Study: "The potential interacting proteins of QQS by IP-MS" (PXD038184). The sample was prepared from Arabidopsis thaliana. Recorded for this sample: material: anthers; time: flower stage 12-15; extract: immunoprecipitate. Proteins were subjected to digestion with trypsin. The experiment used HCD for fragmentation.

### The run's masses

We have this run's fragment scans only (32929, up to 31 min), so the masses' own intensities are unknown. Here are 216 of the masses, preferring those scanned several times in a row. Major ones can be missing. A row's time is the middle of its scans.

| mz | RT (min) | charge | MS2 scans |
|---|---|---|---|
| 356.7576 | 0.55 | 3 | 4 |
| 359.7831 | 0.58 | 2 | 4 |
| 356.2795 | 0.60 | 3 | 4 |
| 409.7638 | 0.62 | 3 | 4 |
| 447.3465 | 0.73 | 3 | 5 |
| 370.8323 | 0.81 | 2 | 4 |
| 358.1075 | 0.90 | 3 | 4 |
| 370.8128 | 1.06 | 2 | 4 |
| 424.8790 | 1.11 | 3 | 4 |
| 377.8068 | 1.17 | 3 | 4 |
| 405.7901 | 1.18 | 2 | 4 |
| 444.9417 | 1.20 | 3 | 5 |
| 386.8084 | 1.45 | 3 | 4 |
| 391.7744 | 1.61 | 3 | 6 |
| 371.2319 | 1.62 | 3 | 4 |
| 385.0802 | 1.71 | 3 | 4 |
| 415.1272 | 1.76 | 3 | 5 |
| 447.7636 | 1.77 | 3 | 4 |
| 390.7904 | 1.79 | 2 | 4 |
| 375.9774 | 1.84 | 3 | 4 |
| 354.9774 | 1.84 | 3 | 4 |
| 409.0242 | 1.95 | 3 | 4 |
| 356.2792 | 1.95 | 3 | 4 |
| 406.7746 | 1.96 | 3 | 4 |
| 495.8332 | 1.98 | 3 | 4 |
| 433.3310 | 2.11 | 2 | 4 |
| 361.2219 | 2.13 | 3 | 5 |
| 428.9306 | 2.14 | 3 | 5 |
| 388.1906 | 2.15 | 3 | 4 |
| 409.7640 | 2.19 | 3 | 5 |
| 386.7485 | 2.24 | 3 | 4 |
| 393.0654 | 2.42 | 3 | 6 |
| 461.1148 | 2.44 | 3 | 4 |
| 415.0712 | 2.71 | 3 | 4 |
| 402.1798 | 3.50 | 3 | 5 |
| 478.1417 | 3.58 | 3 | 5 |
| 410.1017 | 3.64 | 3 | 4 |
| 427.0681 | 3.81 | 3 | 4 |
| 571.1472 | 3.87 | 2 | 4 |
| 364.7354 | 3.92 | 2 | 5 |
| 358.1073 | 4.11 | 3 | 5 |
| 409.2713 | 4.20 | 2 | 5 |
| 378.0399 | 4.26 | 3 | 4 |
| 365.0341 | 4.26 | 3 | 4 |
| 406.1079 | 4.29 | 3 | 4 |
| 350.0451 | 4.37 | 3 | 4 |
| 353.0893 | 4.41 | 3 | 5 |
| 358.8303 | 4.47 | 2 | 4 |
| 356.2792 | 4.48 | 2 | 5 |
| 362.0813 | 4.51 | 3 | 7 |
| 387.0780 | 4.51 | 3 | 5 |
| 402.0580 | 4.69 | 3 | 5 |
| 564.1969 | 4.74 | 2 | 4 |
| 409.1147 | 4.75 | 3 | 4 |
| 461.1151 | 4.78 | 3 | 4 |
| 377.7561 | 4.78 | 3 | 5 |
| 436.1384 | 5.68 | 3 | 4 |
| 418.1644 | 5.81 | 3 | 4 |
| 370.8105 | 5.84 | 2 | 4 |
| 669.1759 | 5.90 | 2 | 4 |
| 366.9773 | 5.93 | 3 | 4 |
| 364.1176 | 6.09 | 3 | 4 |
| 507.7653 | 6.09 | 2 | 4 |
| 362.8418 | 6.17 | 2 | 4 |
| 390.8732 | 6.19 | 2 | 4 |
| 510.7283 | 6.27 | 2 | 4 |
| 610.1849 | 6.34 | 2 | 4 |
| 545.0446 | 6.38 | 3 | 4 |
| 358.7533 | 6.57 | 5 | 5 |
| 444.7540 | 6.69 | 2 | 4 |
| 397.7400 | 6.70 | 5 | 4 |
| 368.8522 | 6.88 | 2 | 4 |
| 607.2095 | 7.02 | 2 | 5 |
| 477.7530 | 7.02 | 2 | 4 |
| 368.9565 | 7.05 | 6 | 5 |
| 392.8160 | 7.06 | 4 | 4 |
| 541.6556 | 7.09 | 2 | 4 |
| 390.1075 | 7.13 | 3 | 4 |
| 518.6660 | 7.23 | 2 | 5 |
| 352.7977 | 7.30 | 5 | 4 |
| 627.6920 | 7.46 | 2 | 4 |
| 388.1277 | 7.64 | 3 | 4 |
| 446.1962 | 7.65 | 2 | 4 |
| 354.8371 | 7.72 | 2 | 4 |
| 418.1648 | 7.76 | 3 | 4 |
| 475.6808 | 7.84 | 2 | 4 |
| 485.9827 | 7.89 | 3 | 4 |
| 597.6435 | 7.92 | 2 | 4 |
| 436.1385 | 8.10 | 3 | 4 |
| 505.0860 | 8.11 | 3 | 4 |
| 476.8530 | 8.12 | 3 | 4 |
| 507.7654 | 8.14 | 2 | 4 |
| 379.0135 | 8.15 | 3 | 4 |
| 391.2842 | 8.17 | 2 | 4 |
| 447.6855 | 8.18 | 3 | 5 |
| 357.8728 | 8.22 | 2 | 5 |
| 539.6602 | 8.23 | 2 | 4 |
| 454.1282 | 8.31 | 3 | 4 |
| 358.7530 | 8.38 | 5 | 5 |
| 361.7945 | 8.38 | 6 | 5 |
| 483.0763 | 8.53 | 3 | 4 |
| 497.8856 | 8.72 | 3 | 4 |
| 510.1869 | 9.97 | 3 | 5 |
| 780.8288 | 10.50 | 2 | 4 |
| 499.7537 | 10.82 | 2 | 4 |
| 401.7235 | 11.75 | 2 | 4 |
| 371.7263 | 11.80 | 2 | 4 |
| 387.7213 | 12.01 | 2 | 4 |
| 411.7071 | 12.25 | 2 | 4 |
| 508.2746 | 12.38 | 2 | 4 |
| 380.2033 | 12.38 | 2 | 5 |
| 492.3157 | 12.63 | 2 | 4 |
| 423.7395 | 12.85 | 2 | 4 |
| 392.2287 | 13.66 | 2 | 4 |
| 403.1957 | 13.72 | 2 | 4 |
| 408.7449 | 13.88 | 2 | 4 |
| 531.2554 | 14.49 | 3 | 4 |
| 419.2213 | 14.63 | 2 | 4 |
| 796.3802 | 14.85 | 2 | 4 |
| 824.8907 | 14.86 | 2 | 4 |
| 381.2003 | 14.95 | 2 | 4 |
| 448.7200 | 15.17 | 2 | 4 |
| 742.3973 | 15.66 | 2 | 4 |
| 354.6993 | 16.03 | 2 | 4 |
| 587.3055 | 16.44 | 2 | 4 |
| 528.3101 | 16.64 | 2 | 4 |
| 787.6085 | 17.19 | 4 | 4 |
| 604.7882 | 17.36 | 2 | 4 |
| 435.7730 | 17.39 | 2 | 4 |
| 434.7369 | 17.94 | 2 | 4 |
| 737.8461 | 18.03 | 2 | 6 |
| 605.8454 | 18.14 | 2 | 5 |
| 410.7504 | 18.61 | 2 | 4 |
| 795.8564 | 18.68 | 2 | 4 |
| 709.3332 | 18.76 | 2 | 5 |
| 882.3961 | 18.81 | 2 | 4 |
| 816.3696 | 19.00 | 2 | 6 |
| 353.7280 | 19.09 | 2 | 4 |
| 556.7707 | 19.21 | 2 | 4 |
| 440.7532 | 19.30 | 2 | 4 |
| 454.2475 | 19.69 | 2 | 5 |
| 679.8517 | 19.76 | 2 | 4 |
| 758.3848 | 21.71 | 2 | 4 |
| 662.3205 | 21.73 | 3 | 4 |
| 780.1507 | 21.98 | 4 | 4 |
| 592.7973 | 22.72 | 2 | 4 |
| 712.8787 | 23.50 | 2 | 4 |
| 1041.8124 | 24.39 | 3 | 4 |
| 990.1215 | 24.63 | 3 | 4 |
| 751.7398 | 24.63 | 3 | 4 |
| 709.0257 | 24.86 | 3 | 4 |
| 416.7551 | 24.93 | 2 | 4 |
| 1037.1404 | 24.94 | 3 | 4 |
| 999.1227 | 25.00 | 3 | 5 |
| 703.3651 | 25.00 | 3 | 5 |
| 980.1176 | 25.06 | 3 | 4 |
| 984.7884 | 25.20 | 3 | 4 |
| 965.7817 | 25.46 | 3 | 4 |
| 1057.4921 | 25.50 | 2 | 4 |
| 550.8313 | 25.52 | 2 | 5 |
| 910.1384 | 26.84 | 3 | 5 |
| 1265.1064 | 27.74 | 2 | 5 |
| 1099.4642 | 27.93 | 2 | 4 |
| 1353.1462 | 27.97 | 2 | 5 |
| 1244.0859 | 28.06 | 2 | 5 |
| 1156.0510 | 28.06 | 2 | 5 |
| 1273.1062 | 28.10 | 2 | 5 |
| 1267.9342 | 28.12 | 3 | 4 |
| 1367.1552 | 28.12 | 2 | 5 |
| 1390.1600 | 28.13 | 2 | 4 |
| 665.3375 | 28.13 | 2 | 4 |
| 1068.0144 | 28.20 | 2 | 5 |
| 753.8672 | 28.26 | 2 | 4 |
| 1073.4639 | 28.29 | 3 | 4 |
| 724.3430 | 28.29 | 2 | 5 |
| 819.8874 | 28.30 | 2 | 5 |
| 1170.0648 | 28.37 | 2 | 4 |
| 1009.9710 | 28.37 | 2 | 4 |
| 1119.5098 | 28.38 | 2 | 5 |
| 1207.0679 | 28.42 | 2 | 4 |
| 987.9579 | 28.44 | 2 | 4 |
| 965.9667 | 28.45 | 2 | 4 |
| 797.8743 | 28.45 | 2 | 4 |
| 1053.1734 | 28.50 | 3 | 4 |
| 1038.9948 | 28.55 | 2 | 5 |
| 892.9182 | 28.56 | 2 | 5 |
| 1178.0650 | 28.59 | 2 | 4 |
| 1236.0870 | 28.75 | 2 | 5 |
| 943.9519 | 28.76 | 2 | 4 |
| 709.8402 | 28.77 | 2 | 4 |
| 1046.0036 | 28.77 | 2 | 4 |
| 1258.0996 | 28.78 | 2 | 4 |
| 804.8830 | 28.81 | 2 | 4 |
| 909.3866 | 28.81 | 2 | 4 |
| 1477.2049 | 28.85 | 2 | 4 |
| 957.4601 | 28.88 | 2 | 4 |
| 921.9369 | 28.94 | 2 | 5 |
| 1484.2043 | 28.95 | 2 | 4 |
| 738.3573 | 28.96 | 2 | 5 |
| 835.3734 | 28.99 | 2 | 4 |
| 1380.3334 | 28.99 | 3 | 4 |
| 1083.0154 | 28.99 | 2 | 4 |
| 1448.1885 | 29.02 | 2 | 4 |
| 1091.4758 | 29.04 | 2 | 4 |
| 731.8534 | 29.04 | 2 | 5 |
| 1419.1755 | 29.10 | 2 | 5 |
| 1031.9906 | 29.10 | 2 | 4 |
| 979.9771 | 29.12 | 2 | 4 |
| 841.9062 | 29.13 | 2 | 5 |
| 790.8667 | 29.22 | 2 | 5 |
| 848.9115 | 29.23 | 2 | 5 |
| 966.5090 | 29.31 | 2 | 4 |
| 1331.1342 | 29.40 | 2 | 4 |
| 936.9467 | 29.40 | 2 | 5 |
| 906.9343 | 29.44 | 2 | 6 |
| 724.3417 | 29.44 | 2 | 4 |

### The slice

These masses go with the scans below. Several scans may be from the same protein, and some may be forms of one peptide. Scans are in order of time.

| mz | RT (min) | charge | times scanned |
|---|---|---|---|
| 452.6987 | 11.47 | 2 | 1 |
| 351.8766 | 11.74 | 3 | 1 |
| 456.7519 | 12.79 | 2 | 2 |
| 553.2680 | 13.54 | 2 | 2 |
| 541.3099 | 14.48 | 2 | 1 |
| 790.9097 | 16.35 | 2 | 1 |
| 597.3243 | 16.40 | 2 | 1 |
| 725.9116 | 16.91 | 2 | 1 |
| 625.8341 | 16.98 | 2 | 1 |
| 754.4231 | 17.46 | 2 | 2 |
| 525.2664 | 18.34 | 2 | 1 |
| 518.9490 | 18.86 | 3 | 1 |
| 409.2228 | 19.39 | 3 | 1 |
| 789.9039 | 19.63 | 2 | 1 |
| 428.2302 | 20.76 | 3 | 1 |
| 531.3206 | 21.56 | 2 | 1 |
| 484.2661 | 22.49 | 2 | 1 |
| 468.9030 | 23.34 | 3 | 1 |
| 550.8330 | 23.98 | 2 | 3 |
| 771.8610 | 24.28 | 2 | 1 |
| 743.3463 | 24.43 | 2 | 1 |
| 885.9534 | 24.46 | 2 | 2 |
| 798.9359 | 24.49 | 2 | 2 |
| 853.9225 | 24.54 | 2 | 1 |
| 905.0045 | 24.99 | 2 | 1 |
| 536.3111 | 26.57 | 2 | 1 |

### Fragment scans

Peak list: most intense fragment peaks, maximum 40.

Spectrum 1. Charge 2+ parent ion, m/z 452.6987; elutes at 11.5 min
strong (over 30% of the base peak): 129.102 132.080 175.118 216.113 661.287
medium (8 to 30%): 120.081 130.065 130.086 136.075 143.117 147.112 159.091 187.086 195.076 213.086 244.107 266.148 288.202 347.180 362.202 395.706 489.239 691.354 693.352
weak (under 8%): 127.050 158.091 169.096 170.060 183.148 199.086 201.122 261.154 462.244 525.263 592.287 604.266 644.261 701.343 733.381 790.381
ID: GWGDNAER [0.98]
From: Sucrose synthase 1 (SUS1, P49040)
Peak labels:
158.091 → y1-NH3
159.091 → imm(W)
175.118 → y1
216.113 → a2
244.107 → b2
489.239 → y4
604.266 → y5
644.261 → y6-NH3
661.287 → y6

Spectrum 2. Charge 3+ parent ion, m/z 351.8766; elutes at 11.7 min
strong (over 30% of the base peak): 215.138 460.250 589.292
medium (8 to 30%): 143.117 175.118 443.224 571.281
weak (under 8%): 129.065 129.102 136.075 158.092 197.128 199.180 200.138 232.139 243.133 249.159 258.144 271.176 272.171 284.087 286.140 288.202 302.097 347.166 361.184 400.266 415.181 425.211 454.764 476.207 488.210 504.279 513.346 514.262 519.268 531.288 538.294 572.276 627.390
ID: QQGLNIKPR [0.90]
From: Sucrose synthase 1 (SUS1, P49040)
Peak labels:
158.092 → y1-NH3
175.118 → y1
272.171 → y2
400.266 → y3
454.764 → y8-NH3^2+
513.346 → y4
627.390 → y5

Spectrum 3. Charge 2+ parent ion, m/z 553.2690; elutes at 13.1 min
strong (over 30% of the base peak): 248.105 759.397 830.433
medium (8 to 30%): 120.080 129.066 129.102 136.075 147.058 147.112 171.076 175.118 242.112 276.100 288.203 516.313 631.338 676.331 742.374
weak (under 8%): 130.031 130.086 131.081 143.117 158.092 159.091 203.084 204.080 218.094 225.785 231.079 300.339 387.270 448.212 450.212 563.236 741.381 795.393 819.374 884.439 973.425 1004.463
ID: TC(pam)AQDEVLR [0.75]
From: F17A17.37 protein (ATHA2-1, Q9SFB1), if the peptide is right
Peak labels:
158.092 → y1-NH3
175.118 → y1
248.105 → a2
276.100 → b2
288.203 → y2
387.270 → y3
516.313 → y4
631.338 → y5
741.381 → y6-H2O
742.374 → y6-NH3
759.397 → y6
830.433 → y7

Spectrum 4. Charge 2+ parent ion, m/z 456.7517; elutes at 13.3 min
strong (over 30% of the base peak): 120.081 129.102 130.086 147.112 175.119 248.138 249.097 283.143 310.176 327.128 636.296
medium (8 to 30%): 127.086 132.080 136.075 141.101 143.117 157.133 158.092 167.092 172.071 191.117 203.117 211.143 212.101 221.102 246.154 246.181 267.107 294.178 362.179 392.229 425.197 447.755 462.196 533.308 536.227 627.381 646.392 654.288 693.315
ID: EHLC(pam)VLK [0.75]
From: Sucrose synthase 1 (SUS1, P49040) (or a close relative), if the peptide is right
Peak labels:
129.102 → y1-H2O
130.086 → y1-NH3
147.112 → y1
249.097 → b2-H2O
267.107 → b2
362.179 → b3-H2O
392.229 → y6^2+
425.197 → int(HLC(pam))
533.308 → y4
536.227 → b4-H2O
646.392 → y5

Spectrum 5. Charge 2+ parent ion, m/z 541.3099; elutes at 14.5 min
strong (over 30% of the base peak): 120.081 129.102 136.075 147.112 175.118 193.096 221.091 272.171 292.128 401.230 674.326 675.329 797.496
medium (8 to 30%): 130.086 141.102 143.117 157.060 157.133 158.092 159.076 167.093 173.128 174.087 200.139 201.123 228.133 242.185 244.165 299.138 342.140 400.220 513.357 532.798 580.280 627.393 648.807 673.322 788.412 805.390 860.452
Relative to scan 2, this peptide measures about 28.00 Da heavier. Shared peaks include that scan's y1, y2 and y5.
ID: (fo)-QQGLNIKPR [0.90]
From: Sucrose synthase 1 (SUS1, P49040)
Peak labels:
157.060 → b1
158.092 → y1-NH3
175.118 → y1
272.171 → y2
342.140 → b3
532.798 → precursor-NH3^2+
627.393 → y5
797.496 → y7

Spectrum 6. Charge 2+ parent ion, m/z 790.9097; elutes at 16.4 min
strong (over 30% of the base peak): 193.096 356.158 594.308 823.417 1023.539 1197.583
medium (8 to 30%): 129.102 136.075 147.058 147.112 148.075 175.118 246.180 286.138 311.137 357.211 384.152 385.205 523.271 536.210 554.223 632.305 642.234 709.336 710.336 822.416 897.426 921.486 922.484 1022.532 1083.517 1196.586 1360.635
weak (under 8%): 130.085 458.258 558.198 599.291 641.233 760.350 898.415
ID: LGDVISVHQC(pam)PDVK [0.90]
From: Cell division control protein 48 homolog A (CDC48A, P54609) (or a close relative)
Peak labels:
129.102 → y1-H2O
130.085 → y1-NH3
147.112 → y1
246.180 → y2
286.138 → b3
357.211 → a4
385.205 → b4
458.258 → y4
632.305 → y5
709.336 → b13-NH3^2+
897.426 → y7
1083.517 → y9

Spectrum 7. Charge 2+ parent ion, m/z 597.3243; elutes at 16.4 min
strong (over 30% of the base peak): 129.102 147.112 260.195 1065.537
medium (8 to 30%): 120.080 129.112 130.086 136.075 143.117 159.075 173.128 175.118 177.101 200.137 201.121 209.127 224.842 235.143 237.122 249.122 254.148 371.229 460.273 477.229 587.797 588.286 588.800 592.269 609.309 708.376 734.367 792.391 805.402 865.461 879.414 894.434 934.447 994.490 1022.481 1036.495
ID: KAEEYLAELK [0.99]
From: Sucrose synthase 1 (SUS1, P49040)
Peak labels:
129.102 → y1-H2O
130.086 → y1-NH3
136.075 → imm(Y)
147.112 → y1
200.137 → b2
260.195 → y2
371.229 → y3-H2O
460.273 → y4
477.229 → int(EYLA)
734.367 → b6
805.402 → b7
865.461 → y7
934.447 → b8
1065.537 → y9

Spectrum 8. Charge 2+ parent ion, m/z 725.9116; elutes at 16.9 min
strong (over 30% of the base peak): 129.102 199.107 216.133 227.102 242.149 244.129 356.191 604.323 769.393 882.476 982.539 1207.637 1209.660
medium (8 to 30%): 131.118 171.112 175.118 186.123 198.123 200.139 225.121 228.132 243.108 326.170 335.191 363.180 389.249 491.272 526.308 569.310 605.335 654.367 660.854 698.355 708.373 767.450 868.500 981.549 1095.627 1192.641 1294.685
ID: IQNLNTLQHTLR [0.99]
From: Sucrose synthase 1 (SUS1, P49040)
Peak labels:
175.118 → y1
225.121 → b2-NH3
242.149 → b2
356.191 → b3
389.249 → y3
526.308 → y4
605.335 → y10^2+
654.367 → y5
660.854 → y11-NH3^2+
767.450 → y6
868.500 → y7
982.539 → y8
1095.627 → y9
1192.641 → y10-NH3
1209.660 → y10

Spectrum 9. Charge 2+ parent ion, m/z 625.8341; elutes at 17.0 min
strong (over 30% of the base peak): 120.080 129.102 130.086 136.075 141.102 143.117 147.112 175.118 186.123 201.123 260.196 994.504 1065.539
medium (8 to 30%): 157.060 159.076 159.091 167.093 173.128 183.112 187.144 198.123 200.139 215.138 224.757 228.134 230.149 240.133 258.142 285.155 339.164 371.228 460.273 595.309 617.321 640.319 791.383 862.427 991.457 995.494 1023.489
Against scan 7, this peptide measures about 57.02 Da heavier. Shared peaks include scan 7's y1, y2, y4 and y9. Shifted by that mass: scan 7's b6 to 791.383, b7 to 862.427, b8 to 991.457.
ID: (cam)-KAEEYLAELK [0.50]; or K(cam)AEEYLAELK [0.35]
Positional isomers that this scan does not fully resolve.
From: Sucrose synthase 1 (SUS1, P49040)
Peak labels under the best match:
129.102 → y1-H2O
130.086 → y1-NH3
136.075 → imm(Y)
147.112 → y1
186.123 → b1
240.133 → b2-NH3
260.196 → y2
371.228 → y3-H2O
460.273 → y4
617.321 → precursor-NH3^2+
791.383 → b6
862.427 → b7
991.457 → b8
994.504 → y8
1065.539 → y9

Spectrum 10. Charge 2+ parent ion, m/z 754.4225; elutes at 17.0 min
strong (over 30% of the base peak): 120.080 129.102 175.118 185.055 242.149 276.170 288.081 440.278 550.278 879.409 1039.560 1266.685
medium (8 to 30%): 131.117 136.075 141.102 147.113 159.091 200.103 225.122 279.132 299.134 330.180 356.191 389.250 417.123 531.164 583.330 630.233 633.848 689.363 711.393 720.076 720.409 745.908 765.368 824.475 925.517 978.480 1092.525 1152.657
Compared with scan 8, the neutral mass is about 57.02 Da heavier. The peaks in common include scan 8's b2, b3, y1 and y3. Moved by the same mass: that scan's y5 to 711.393, y6 to 824.475, y8 to 1039.560, y9 to 1152.657, y10 to 1266.685.
ID: IQNLNTLQH(cam)TLR [0.75]
From: Sucrose synthase 1 (SUS1, P49040), if the peptide is right
Peak labels:
175.118 → y1
225.122 → b2-NH3
242.149 → b2
356.191 → b3
389.250 → y3
583.330 → b5
633.848 → y10^2+
689.363 → y11-NH3^2+
711.393 → y5
745.908 → precursor-NH3^2+
824.475 → y6
925.517 → b8
1039.560 → y8
1152.657 → y9
1266.685 → y10

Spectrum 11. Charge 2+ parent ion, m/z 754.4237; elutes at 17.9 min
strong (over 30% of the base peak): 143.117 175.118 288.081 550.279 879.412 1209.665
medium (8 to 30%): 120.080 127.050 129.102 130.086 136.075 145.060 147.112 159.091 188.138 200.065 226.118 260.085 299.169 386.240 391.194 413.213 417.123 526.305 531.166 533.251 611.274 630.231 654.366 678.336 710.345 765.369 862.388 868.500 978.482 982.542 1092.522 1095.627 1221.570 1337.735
Against scan 8, this peptide measures about 57.02 Da heavier. The peaks in common include that scan's y1, y5, y7, y9 and y10. Shifted by that mass: that scan's b2 to 299.169, b3 to 413.213.
ID: (cam)-IQNLNTLQHTLR [0.80]
From: Sucrose synthase 1 (SUS1, P49040), if the peptide is right
Peak labels:
143.117 → a1
175.118 → y1
299.169 → b2
413.213 → b3
526.305 → b4
654.366 → y5
868.500 → y7
982.542 → b8
1095.627 → y9
1209.665 → y10
1337.735 → y11

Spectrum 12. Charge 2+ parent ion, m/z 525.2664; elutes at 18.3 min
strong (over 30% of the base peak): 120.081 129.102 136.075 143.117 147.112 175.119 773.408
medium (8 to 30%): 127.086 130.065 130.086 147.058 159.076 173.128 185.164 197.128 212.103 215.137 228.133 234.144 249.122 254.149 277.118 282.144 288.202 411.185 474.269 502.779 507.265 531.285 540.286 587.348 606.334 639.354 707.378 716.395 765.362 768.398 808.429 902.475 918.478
ID: FEE(cam)IGLER [0.55]; or (cam)-FEEIGLER [0.05]
Positional isomers that this scan does not fully resolve.
From: Sucrose synthase 1 (SUS1, P49040), if the peptide is right
Peak labels under the best match:
120.081 → imm(F)
175.119 → y1
249.122 → a2
277.118 → b2
474.269 → y4
587.348 → y5
773.408 → y6
902.475 → y7

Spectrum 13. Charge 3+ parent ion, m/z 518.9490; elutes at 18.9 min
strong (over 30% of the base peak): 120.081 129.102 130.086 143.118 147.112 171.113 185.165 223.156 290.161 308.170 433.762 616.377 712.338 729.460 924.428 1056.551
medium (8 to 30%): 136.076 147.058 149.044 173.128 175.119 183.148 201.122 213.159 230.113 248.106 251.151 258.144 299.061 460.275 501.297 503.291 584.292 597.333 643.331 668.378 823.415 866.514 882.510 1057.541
ID: LGVTQC(pam)TIAHALEK [0.90]
From: Sucrose synthase 1 (SUS1, P49040) (or a close relative)
Peak labels:
129.102 → y1-H2O
130.086 → y1-NH3
143.118 → a2
147.112 → y1
171.113 → b2
258.144 → y2-H2O
290.161 → y5-H2O^2+
460.275 → y4
584.292 → y10-NH3^2+
597.333 → y5
643.331 → y11^2+
668.378 → y6
882.510 → y8
1056.551 → y9

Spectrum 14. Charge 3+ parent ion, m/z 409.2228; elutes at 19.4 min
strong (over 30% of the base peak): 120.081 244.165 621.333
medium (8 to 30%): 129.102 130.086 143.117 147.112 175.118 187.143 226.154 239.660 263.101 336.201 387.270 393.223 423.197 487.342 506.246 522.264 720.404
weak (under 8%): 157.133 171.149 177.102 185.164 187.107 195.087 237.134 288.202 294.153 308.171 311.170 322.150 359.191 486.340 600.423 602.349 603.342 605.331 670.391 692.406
ID: VVHGIDVFDPK [0.99]
From: Sucrose synthase 1 (SUS1, P49040) (or a close relative)
Peak labels:
120.081 → imm(F)
129.102 → y1-H2O
130.086 → y1-NH3
147.112 → y1
171.149 → a2
195.087 → int(HG)
226.154 → y2-H2O
237.134 → int(VH)
244.165 → y2
263.101 → int(FD)
294.153 → int(VHG)
308.171 → int(HGI)
311.170 → b6^2+
336.201 → b3
359.191 → y3
393.223 → b4
423.197 → int(HGID)
605.331 → y5
621.333 → b6
692.406 → a7
720.404 → b7

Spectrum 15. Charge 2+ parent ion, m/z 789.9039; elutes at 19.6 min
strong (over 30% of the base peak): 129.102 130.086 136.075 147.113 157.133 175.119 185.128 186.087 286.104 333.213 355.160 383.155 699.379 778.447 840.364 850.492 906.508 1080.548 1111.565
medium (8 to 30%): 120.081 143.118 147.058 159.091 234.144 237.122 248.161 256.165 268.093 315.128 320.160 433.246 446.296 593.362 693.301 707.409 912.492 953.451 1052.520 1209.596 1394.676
ID: AIANEC(pam)QANFISVK [0.90]
From: Cell division control protein 48 homolog A (CDC48A, P54609) (or a close relative)
Peak labels:
120.081 → imm(F)
129.102 → y1-H2O
130.086 → y1-NH3
147.113 → y1
157.133 → a2
185.128 → b2
186.087 → int(AN)
256.165 → b3
315.128 → int(ANE)
333.213 → y3
446.296 → y4
593.362 → y5
707.409 → y6
778.447 → y7
906.508 → y8
1080.548 → y9
1209.596 → y10
1394.676 → y12

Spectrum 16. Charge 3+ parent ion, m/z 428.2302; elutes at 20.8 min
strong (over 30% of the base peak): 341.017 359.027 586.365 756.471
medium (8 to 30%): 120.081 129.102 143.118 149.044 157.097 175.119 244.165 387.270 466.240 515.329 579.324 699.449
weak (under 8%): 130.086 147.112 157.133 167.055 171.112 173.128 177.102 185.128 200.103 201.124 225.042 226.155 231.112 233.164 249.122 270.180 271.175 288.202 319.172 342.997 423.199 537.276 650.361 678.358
ID: (cam)-VVHGIDVFDPK [0.25]; or VVH(cam)GIDVFDPK [0.05]; or VVHGID(cam)VFDPK [0.05]
Positional isomers that this scan does not fully resolve.
From: Sucrose synthase 1 (SUS1, P49040) (or a close relative), if the peptide is right
Peak labels under the best match:
120.081 → imm(F)
129.102 → a1
130.086 → y1-NH3
147.112 → y1
157.097 → b1
226.155 → y2-H2O
244.165 → y2
650.361 → a6
678.358 → b6

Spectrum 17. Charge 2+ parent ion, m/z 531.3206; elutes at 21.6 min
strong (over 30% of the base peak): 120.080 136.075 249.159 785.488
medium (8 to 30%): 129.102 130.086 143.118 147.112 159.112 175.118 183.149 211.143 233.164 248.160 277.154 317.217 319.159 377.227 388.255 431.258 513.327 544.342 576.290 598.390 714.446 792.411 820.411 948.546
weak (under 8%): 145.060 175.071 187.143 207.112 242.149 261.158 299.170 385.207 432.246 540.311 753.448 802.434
ID: IYAGIINAVK [0.99]
From: Long chain acyl-CoA synthetase 6, peroxisomal (LACS6, Q8LPS1)
Peak labels:
129.102 → y1-H2O
130.086 → y1-NH3
136.075 → imm(Y)
147.112 → y1
242.149 → int(AGI)
249.159 → a2
277.154 → b2
299.170 → int(INA)
317.217 → y3
431.258 → y4
544.342 → y5
714.446 → y7
785.488 → y8
948.546 → y9

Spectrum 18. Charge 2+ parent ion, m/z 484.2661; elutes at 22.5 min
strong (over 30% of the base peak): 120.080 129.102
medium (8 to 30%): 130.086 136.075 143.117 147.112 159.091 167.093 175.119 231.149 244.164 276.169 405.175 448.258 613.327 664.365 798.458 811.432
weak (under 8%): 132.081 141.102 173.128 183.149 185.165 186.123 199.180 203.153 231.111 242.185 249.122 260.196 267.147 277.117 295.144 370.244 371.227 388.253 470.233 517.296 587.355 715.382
ID: no reliable match

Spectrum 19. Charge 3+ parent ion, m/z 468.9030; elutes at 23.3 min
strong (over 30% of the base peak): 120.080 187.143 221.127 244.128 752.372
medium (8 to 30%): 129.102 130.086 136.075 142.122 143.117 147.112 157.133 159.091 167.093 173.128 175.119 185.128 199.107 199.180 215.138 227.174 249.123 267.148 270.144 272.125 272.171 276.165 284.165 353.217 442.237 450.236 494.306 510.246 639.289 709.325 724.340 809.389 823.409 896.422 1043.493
ID: ITFFSGFYH(cam)TK [0.75]
From: F17A17.37 protein (ATHA2-1, Q9SFB1), if the peptide is right
Peak labels:
120.080 → imm(F)
129.102 → y1-H2O
130.086 → y1-NH3
136.075 → imm(Y)
147.112 → y1
187.143 → a2
215.138 → b2
442.237 → y3
752.372 → y5
809.389 → y6
896.422 → y7
1043.493 → y8

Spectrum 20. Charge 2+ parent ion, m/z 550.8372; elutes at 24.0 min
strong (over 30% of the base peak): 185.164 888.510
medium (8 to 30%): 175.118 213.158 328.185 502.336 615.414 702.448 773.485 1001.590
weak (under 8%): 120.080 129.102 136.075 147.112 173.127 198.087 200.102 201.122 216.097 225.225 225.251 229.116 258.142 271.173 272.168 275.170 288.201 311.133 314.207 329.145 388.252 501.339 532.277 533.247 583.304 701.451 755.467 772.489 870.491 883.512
ID: VIDASLTLIR [0.99]
From: Arginase 2, chloroplastic/mitochondrial (ARGAH2, Q9ZPF5) (or a close relative)
Peak labels:
173.127 → int(SL-CO)
175.118 → y1
185.164 → a2
201.122 → int(SL)
213.158 → b2
229.116 → int(ID)
271.173 → y2-NH3
288.201 → y2
328.185 → b3
502.336 → y4
615.414 → y5
702.448 → y6
755.467 → y7-H2O
773.485 → y7
870.491 → y8-H2O
888.510 → y8
1001.590 → y9

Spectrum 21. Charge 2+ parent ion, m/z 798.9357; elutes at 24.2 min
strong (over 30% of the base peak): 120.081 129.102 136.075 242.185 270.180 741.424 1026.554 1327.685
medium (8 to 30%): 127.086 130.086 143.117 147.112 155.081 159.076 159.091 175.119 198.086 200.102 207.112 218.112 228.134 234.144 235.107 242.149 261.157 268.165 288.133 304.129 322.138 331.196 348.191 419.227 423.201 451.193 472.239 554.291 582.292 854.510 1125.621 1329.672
ID: (cam)-VLSDVGDIPVQEIR [0.30]
From: Arginase 2, chloroplastic/mitochondrial (ARGAH2, Q9ZPF5), if the peptide is right
Peak labels:
129.102 → a1
175.119 → y1
228.134 → int(VQ)
242.185 → a2
270.180 → b2
472.239 → b4
741.424 → y6
854.510 → y7
1026.554 → y9
1125.621 → y10
1327.685 → y12

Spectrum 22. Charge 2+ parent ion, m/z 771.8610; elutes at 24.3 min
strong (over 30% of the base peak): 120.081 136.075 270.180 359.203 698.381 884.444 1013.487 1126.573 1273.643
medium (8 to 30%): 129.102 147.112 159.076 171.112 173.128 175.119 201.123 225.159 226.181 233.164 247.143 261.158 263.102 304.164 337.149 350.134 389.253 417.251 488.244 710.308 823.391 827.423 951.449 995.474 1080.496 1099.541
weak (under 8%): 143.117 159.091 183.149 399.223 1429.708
ID: FDSLEQLD(cam)EFSR [0.20]; or FDSLEQLDE(cam)FSR [0.20]
Positional isomers that this scan does not fully resolve.
From: Cytochrome b559 subunit alpha (psbE, P56779), if the peptide is right
Peak labels under the best match:
120.081 → imm(F)
175.119 → y1
263.102 → b2
350.134 → b3
710.308 → y5
823.391 → y6
951.449 → y7
1080.496 → y8

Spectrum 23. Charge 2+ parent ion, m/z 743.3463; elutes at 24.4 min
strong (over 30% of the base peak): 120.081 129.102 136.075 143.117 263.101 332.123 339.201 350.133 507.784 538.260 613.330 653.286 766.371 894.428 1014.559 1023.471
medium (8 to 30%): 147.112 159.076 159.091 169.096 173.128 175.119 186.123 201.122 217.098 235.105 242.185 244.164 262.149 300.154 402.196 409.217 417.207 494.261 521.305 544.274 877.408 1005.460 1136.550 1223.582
ID: FDSLEQLDEFSR [0.99]
From: Cytochrome b559 subunit alpha (psbE, P56779)
Peak labels:
120.081 → imm(F)
173.128 → int(SL-CO)
175.119 → y1
201.122 → int(SL)
235.105 → a2
262.149 → y2
263.101 → b2
332.123 → b3-H2O
350.133 → b3
409.217 → y3
538.260 → y4
653.286 → y5
766.371 → y6
877.408 → y7-NH3
894.428 → y7
1005.460 → y8-H2O
1023.471 → y8
1136.550 → y9
1223.582 → y10

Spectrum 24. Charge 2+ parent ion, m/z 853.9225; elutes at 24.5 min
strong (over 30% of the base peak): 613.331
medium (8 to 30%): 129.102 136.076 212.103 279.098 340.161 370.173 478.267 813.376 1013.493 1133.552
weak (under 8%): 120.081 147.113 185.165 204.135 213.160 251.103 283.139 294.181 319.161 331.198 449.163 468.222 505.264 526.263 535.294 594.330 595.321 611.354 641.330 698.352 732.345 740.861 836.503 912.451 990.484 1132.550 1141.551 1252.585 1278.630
ID: LVESPYVDSID(cam)WAR [0.20]; or PNQHNKDGSIDEKPK [0.15]; or LVESPYVD(cam)SIDWAR [0.10]
From: 6-phosphogluconolactonase 3, chloroplastic (PGL3, Q84WW2), if the peptide is right
Peak labels under the best match:
136.076 → imm(Y)
185.165 → a2
213.160 → b2
990.484 → b9
1278.630 → y10

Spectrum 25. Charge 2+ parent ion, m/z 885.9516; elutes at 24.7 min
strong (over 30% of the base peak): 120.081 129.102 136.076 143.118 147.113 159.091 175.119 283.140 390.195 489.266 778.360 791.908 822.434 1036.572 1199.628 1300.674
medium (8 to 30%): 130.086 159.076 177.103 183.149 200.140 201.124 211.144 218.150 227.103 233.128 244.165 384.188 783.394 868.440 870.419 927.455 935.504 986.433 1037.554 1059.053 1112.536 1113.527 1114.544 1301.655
ID: TSPGQTYTLSFVVGDAK [0.99]
From: F17A17.37 protein (ATHA2-1, Q9SFB1)
Peak labels:
120.081 → imm(F)
129.102 → y1-H2O
130.086 → y1-NH3
136.076 → imm(Y)
147.113 → y1
200.140 → y2-H2O
201.124 → y2-NH3
218.150 → y2
283.140 → int(PGQ)
384.188 → int(PGQT)
390.195 → y4
489.266 → y5
783.394 → y15-NH3^2+
791.908 → y15^2+
822.434 → y8
1036.572 → y10
1199.628 → y11
1300.674 → y12

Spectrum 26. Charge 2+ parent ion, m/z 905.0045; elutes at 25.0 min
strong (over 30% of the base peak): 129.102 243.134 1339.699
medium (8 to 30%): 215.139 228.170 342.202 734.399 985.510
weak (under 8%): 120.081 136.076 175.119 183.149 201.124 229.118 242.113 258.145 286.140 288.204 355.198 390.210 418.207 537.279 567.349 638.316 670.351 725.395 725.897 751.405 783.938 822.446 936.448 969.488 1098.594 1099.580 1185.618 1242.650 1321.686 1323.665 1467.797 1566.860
ID: LEVKPGSLYALTFGASR [0.90]
From: F17A17.37 protein (ATHA2-1, Q9SFB1)
Peak labels:
120.081 → imm(F)
136.076 → imm(Y)
175.119 → y1
201.124 → int(SL)
215.139 → a2
228.170 → int(VK)
229.118 → int(EV)
242.113 → int(PGS)
243.134 → b2
258.145 → int(GSL)
342.202 → b3
355.198 → int(PGSL)
390.210 → y4
537.279 → y5
567.349 → b5
670.351 → y13^2+
725.395 → y14-H2O^2+
725.897 → y14-H2O^2+ iso1
734.399 → y14^2+
751.405 → y7
783.938 → y15^2+
822.446 → y8
985.510 → y9
1098.594 → y10
1185.618 → y11
1242.650 → y12
1321.686 → y13-H2O
1339.699 → y13
1467.797 → y14
1566.860 → y15

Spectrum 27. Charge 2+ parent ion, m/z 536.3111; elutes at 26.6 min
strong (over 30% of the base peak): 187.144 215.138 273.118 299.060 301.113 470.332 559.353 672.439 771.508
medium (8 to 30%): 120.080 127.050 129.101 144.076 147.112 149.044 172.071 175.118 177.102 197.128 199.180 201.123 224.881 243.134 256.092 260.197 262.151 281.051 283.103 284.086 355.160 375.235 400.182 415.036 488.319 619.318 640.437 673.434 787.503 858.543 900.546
ID: (cam)-NEVLALLSR [0.80]
From: Sucrose synthase 1 (SUS1, P49040), if the peptide is right
Peak labels:
144.076 → a1
172.071 → b1
175.118 → y1
201.123 → int(LS)
262.151 → y2
273.118 → a2
283.103 → b2-H2O
284.086 → b2-NH3
301.113 → b2
375.235 → y3
400.182 → b3
488.319 → y4
559.353 → y5
672.439 → y6
771.508 → y7
900.546 → y8

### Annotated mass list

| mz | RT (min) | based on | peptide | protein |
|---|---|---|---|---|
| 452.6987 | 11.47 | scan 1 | GWGDNAER | SUS1 |
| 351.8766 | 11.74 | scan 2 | QQGLNIKPR | SUS1 |
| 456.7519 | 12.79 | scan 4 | EHLC(pam)VLK (uncertain) | SUS1 (or a close relative), if the peptide is right |
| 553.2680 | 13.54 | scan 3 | TC(pam)AQDEVLR (uncertain) | ATHA2-1, if the peptide is right |
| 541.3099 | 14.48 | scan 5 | (fo)-QQGLNIKPR | SUS1 |
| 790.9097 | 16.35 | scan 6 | LGDVISVHQC(pam)PDVK | CDC48A (or a close relative) |
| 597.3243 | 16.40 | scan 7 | KAEEYLAELK | SUS1 |
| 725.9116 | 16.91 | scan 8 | IQNLNTLQHTLR | SUS1 |
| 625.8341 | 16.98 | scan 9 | (cam)-KAEEYLAELK (site uncertain) | SUS1 |
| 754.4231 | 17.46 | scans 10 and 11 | (cam)-IQNLNTLQHTLR (uncertain) | SUS1, if the peptide is right |
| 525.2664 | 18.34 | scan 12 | FEE(cam)IGLER (uncertain) | SUS1, if the peptide is right |
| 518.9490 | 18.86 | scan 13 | LGVTQC(pam)TIAHALEK | SUS1 (or a close relative) |
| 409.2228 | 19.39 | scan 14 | VVHGIDVFDPK | SUS1 (or a close relative) |
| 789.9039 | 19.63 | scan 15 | AIANEC(pam)QANFISVK | CDC48A (or a close relative) |
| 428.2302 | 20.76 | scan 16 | (cam)-VVHGIDVFDPK (only a guess) | SUS1 (or a close relative), if the peptide is right |
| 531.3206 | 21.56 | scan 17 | IYAGIINAVK | LACS6 |
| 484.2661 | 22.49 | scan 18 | unknown | - |
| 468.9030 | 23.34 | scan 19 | ITFFSGFYH(cam)TK (uncertain) | ATHA2-1, if the peptide is right |
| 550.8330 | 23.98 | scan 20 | VIDASLTLIR | ARGAH2 (or a close relative) |
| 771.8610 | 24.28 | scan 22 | FDSLEQLD(cam)EFSR (only a guess) | psbE, if the peptide is right |
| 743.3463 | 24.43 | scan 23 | FDSLEQLDEFSR | psbE |
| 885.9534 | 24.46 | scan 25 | TSPGQTYTLSFVVGDAK | ATHA2-1 |
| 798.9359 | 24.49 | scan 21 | (cam)-VLSDVGDIPVQEIR (only a guess) | ARGAH2, if the peptide is right |
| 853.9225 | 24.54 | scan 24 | LVESPYVDSID(cam)WAR (only a guess) | PGL3, if the peptide is right |
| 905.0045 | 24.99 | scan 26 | LEVKPGSLYALTFGASR | ATHA2-1 |
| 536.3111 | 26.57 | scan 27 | (cam)-NEVLALLSR (uncertain) | SUS1, if the peptide is right |

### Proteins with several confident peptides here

- Scans 1, 2, 5, 7, 8, 9, 13 and 14: 6 peptides of Sucrose synthase 1 (SUS1, P49040). These scans cover residues 200-221, 241-248, 325-333, 429-442 and 510-520 of its 808 residues. 2 of the peptides could also come from a close relative. Scans 4, 10, 11, 12, 16 and 27 may belong here too.
- Scans 6 and 15: 2 peptides of Cell division control protein 48 homolog A (CDC48A, P54609). These scans cover residues 100-113 and 533-546 of its 809 residues. Each could also come from a close relative.
- Scans 25 and 26: 2 peptides of F17A17.37 protein (ATHA2-1, Q9SFB1). These scans cover residues 98-114 and 272-288 of its 365 residues. Scans 3 and 19 may belong here too.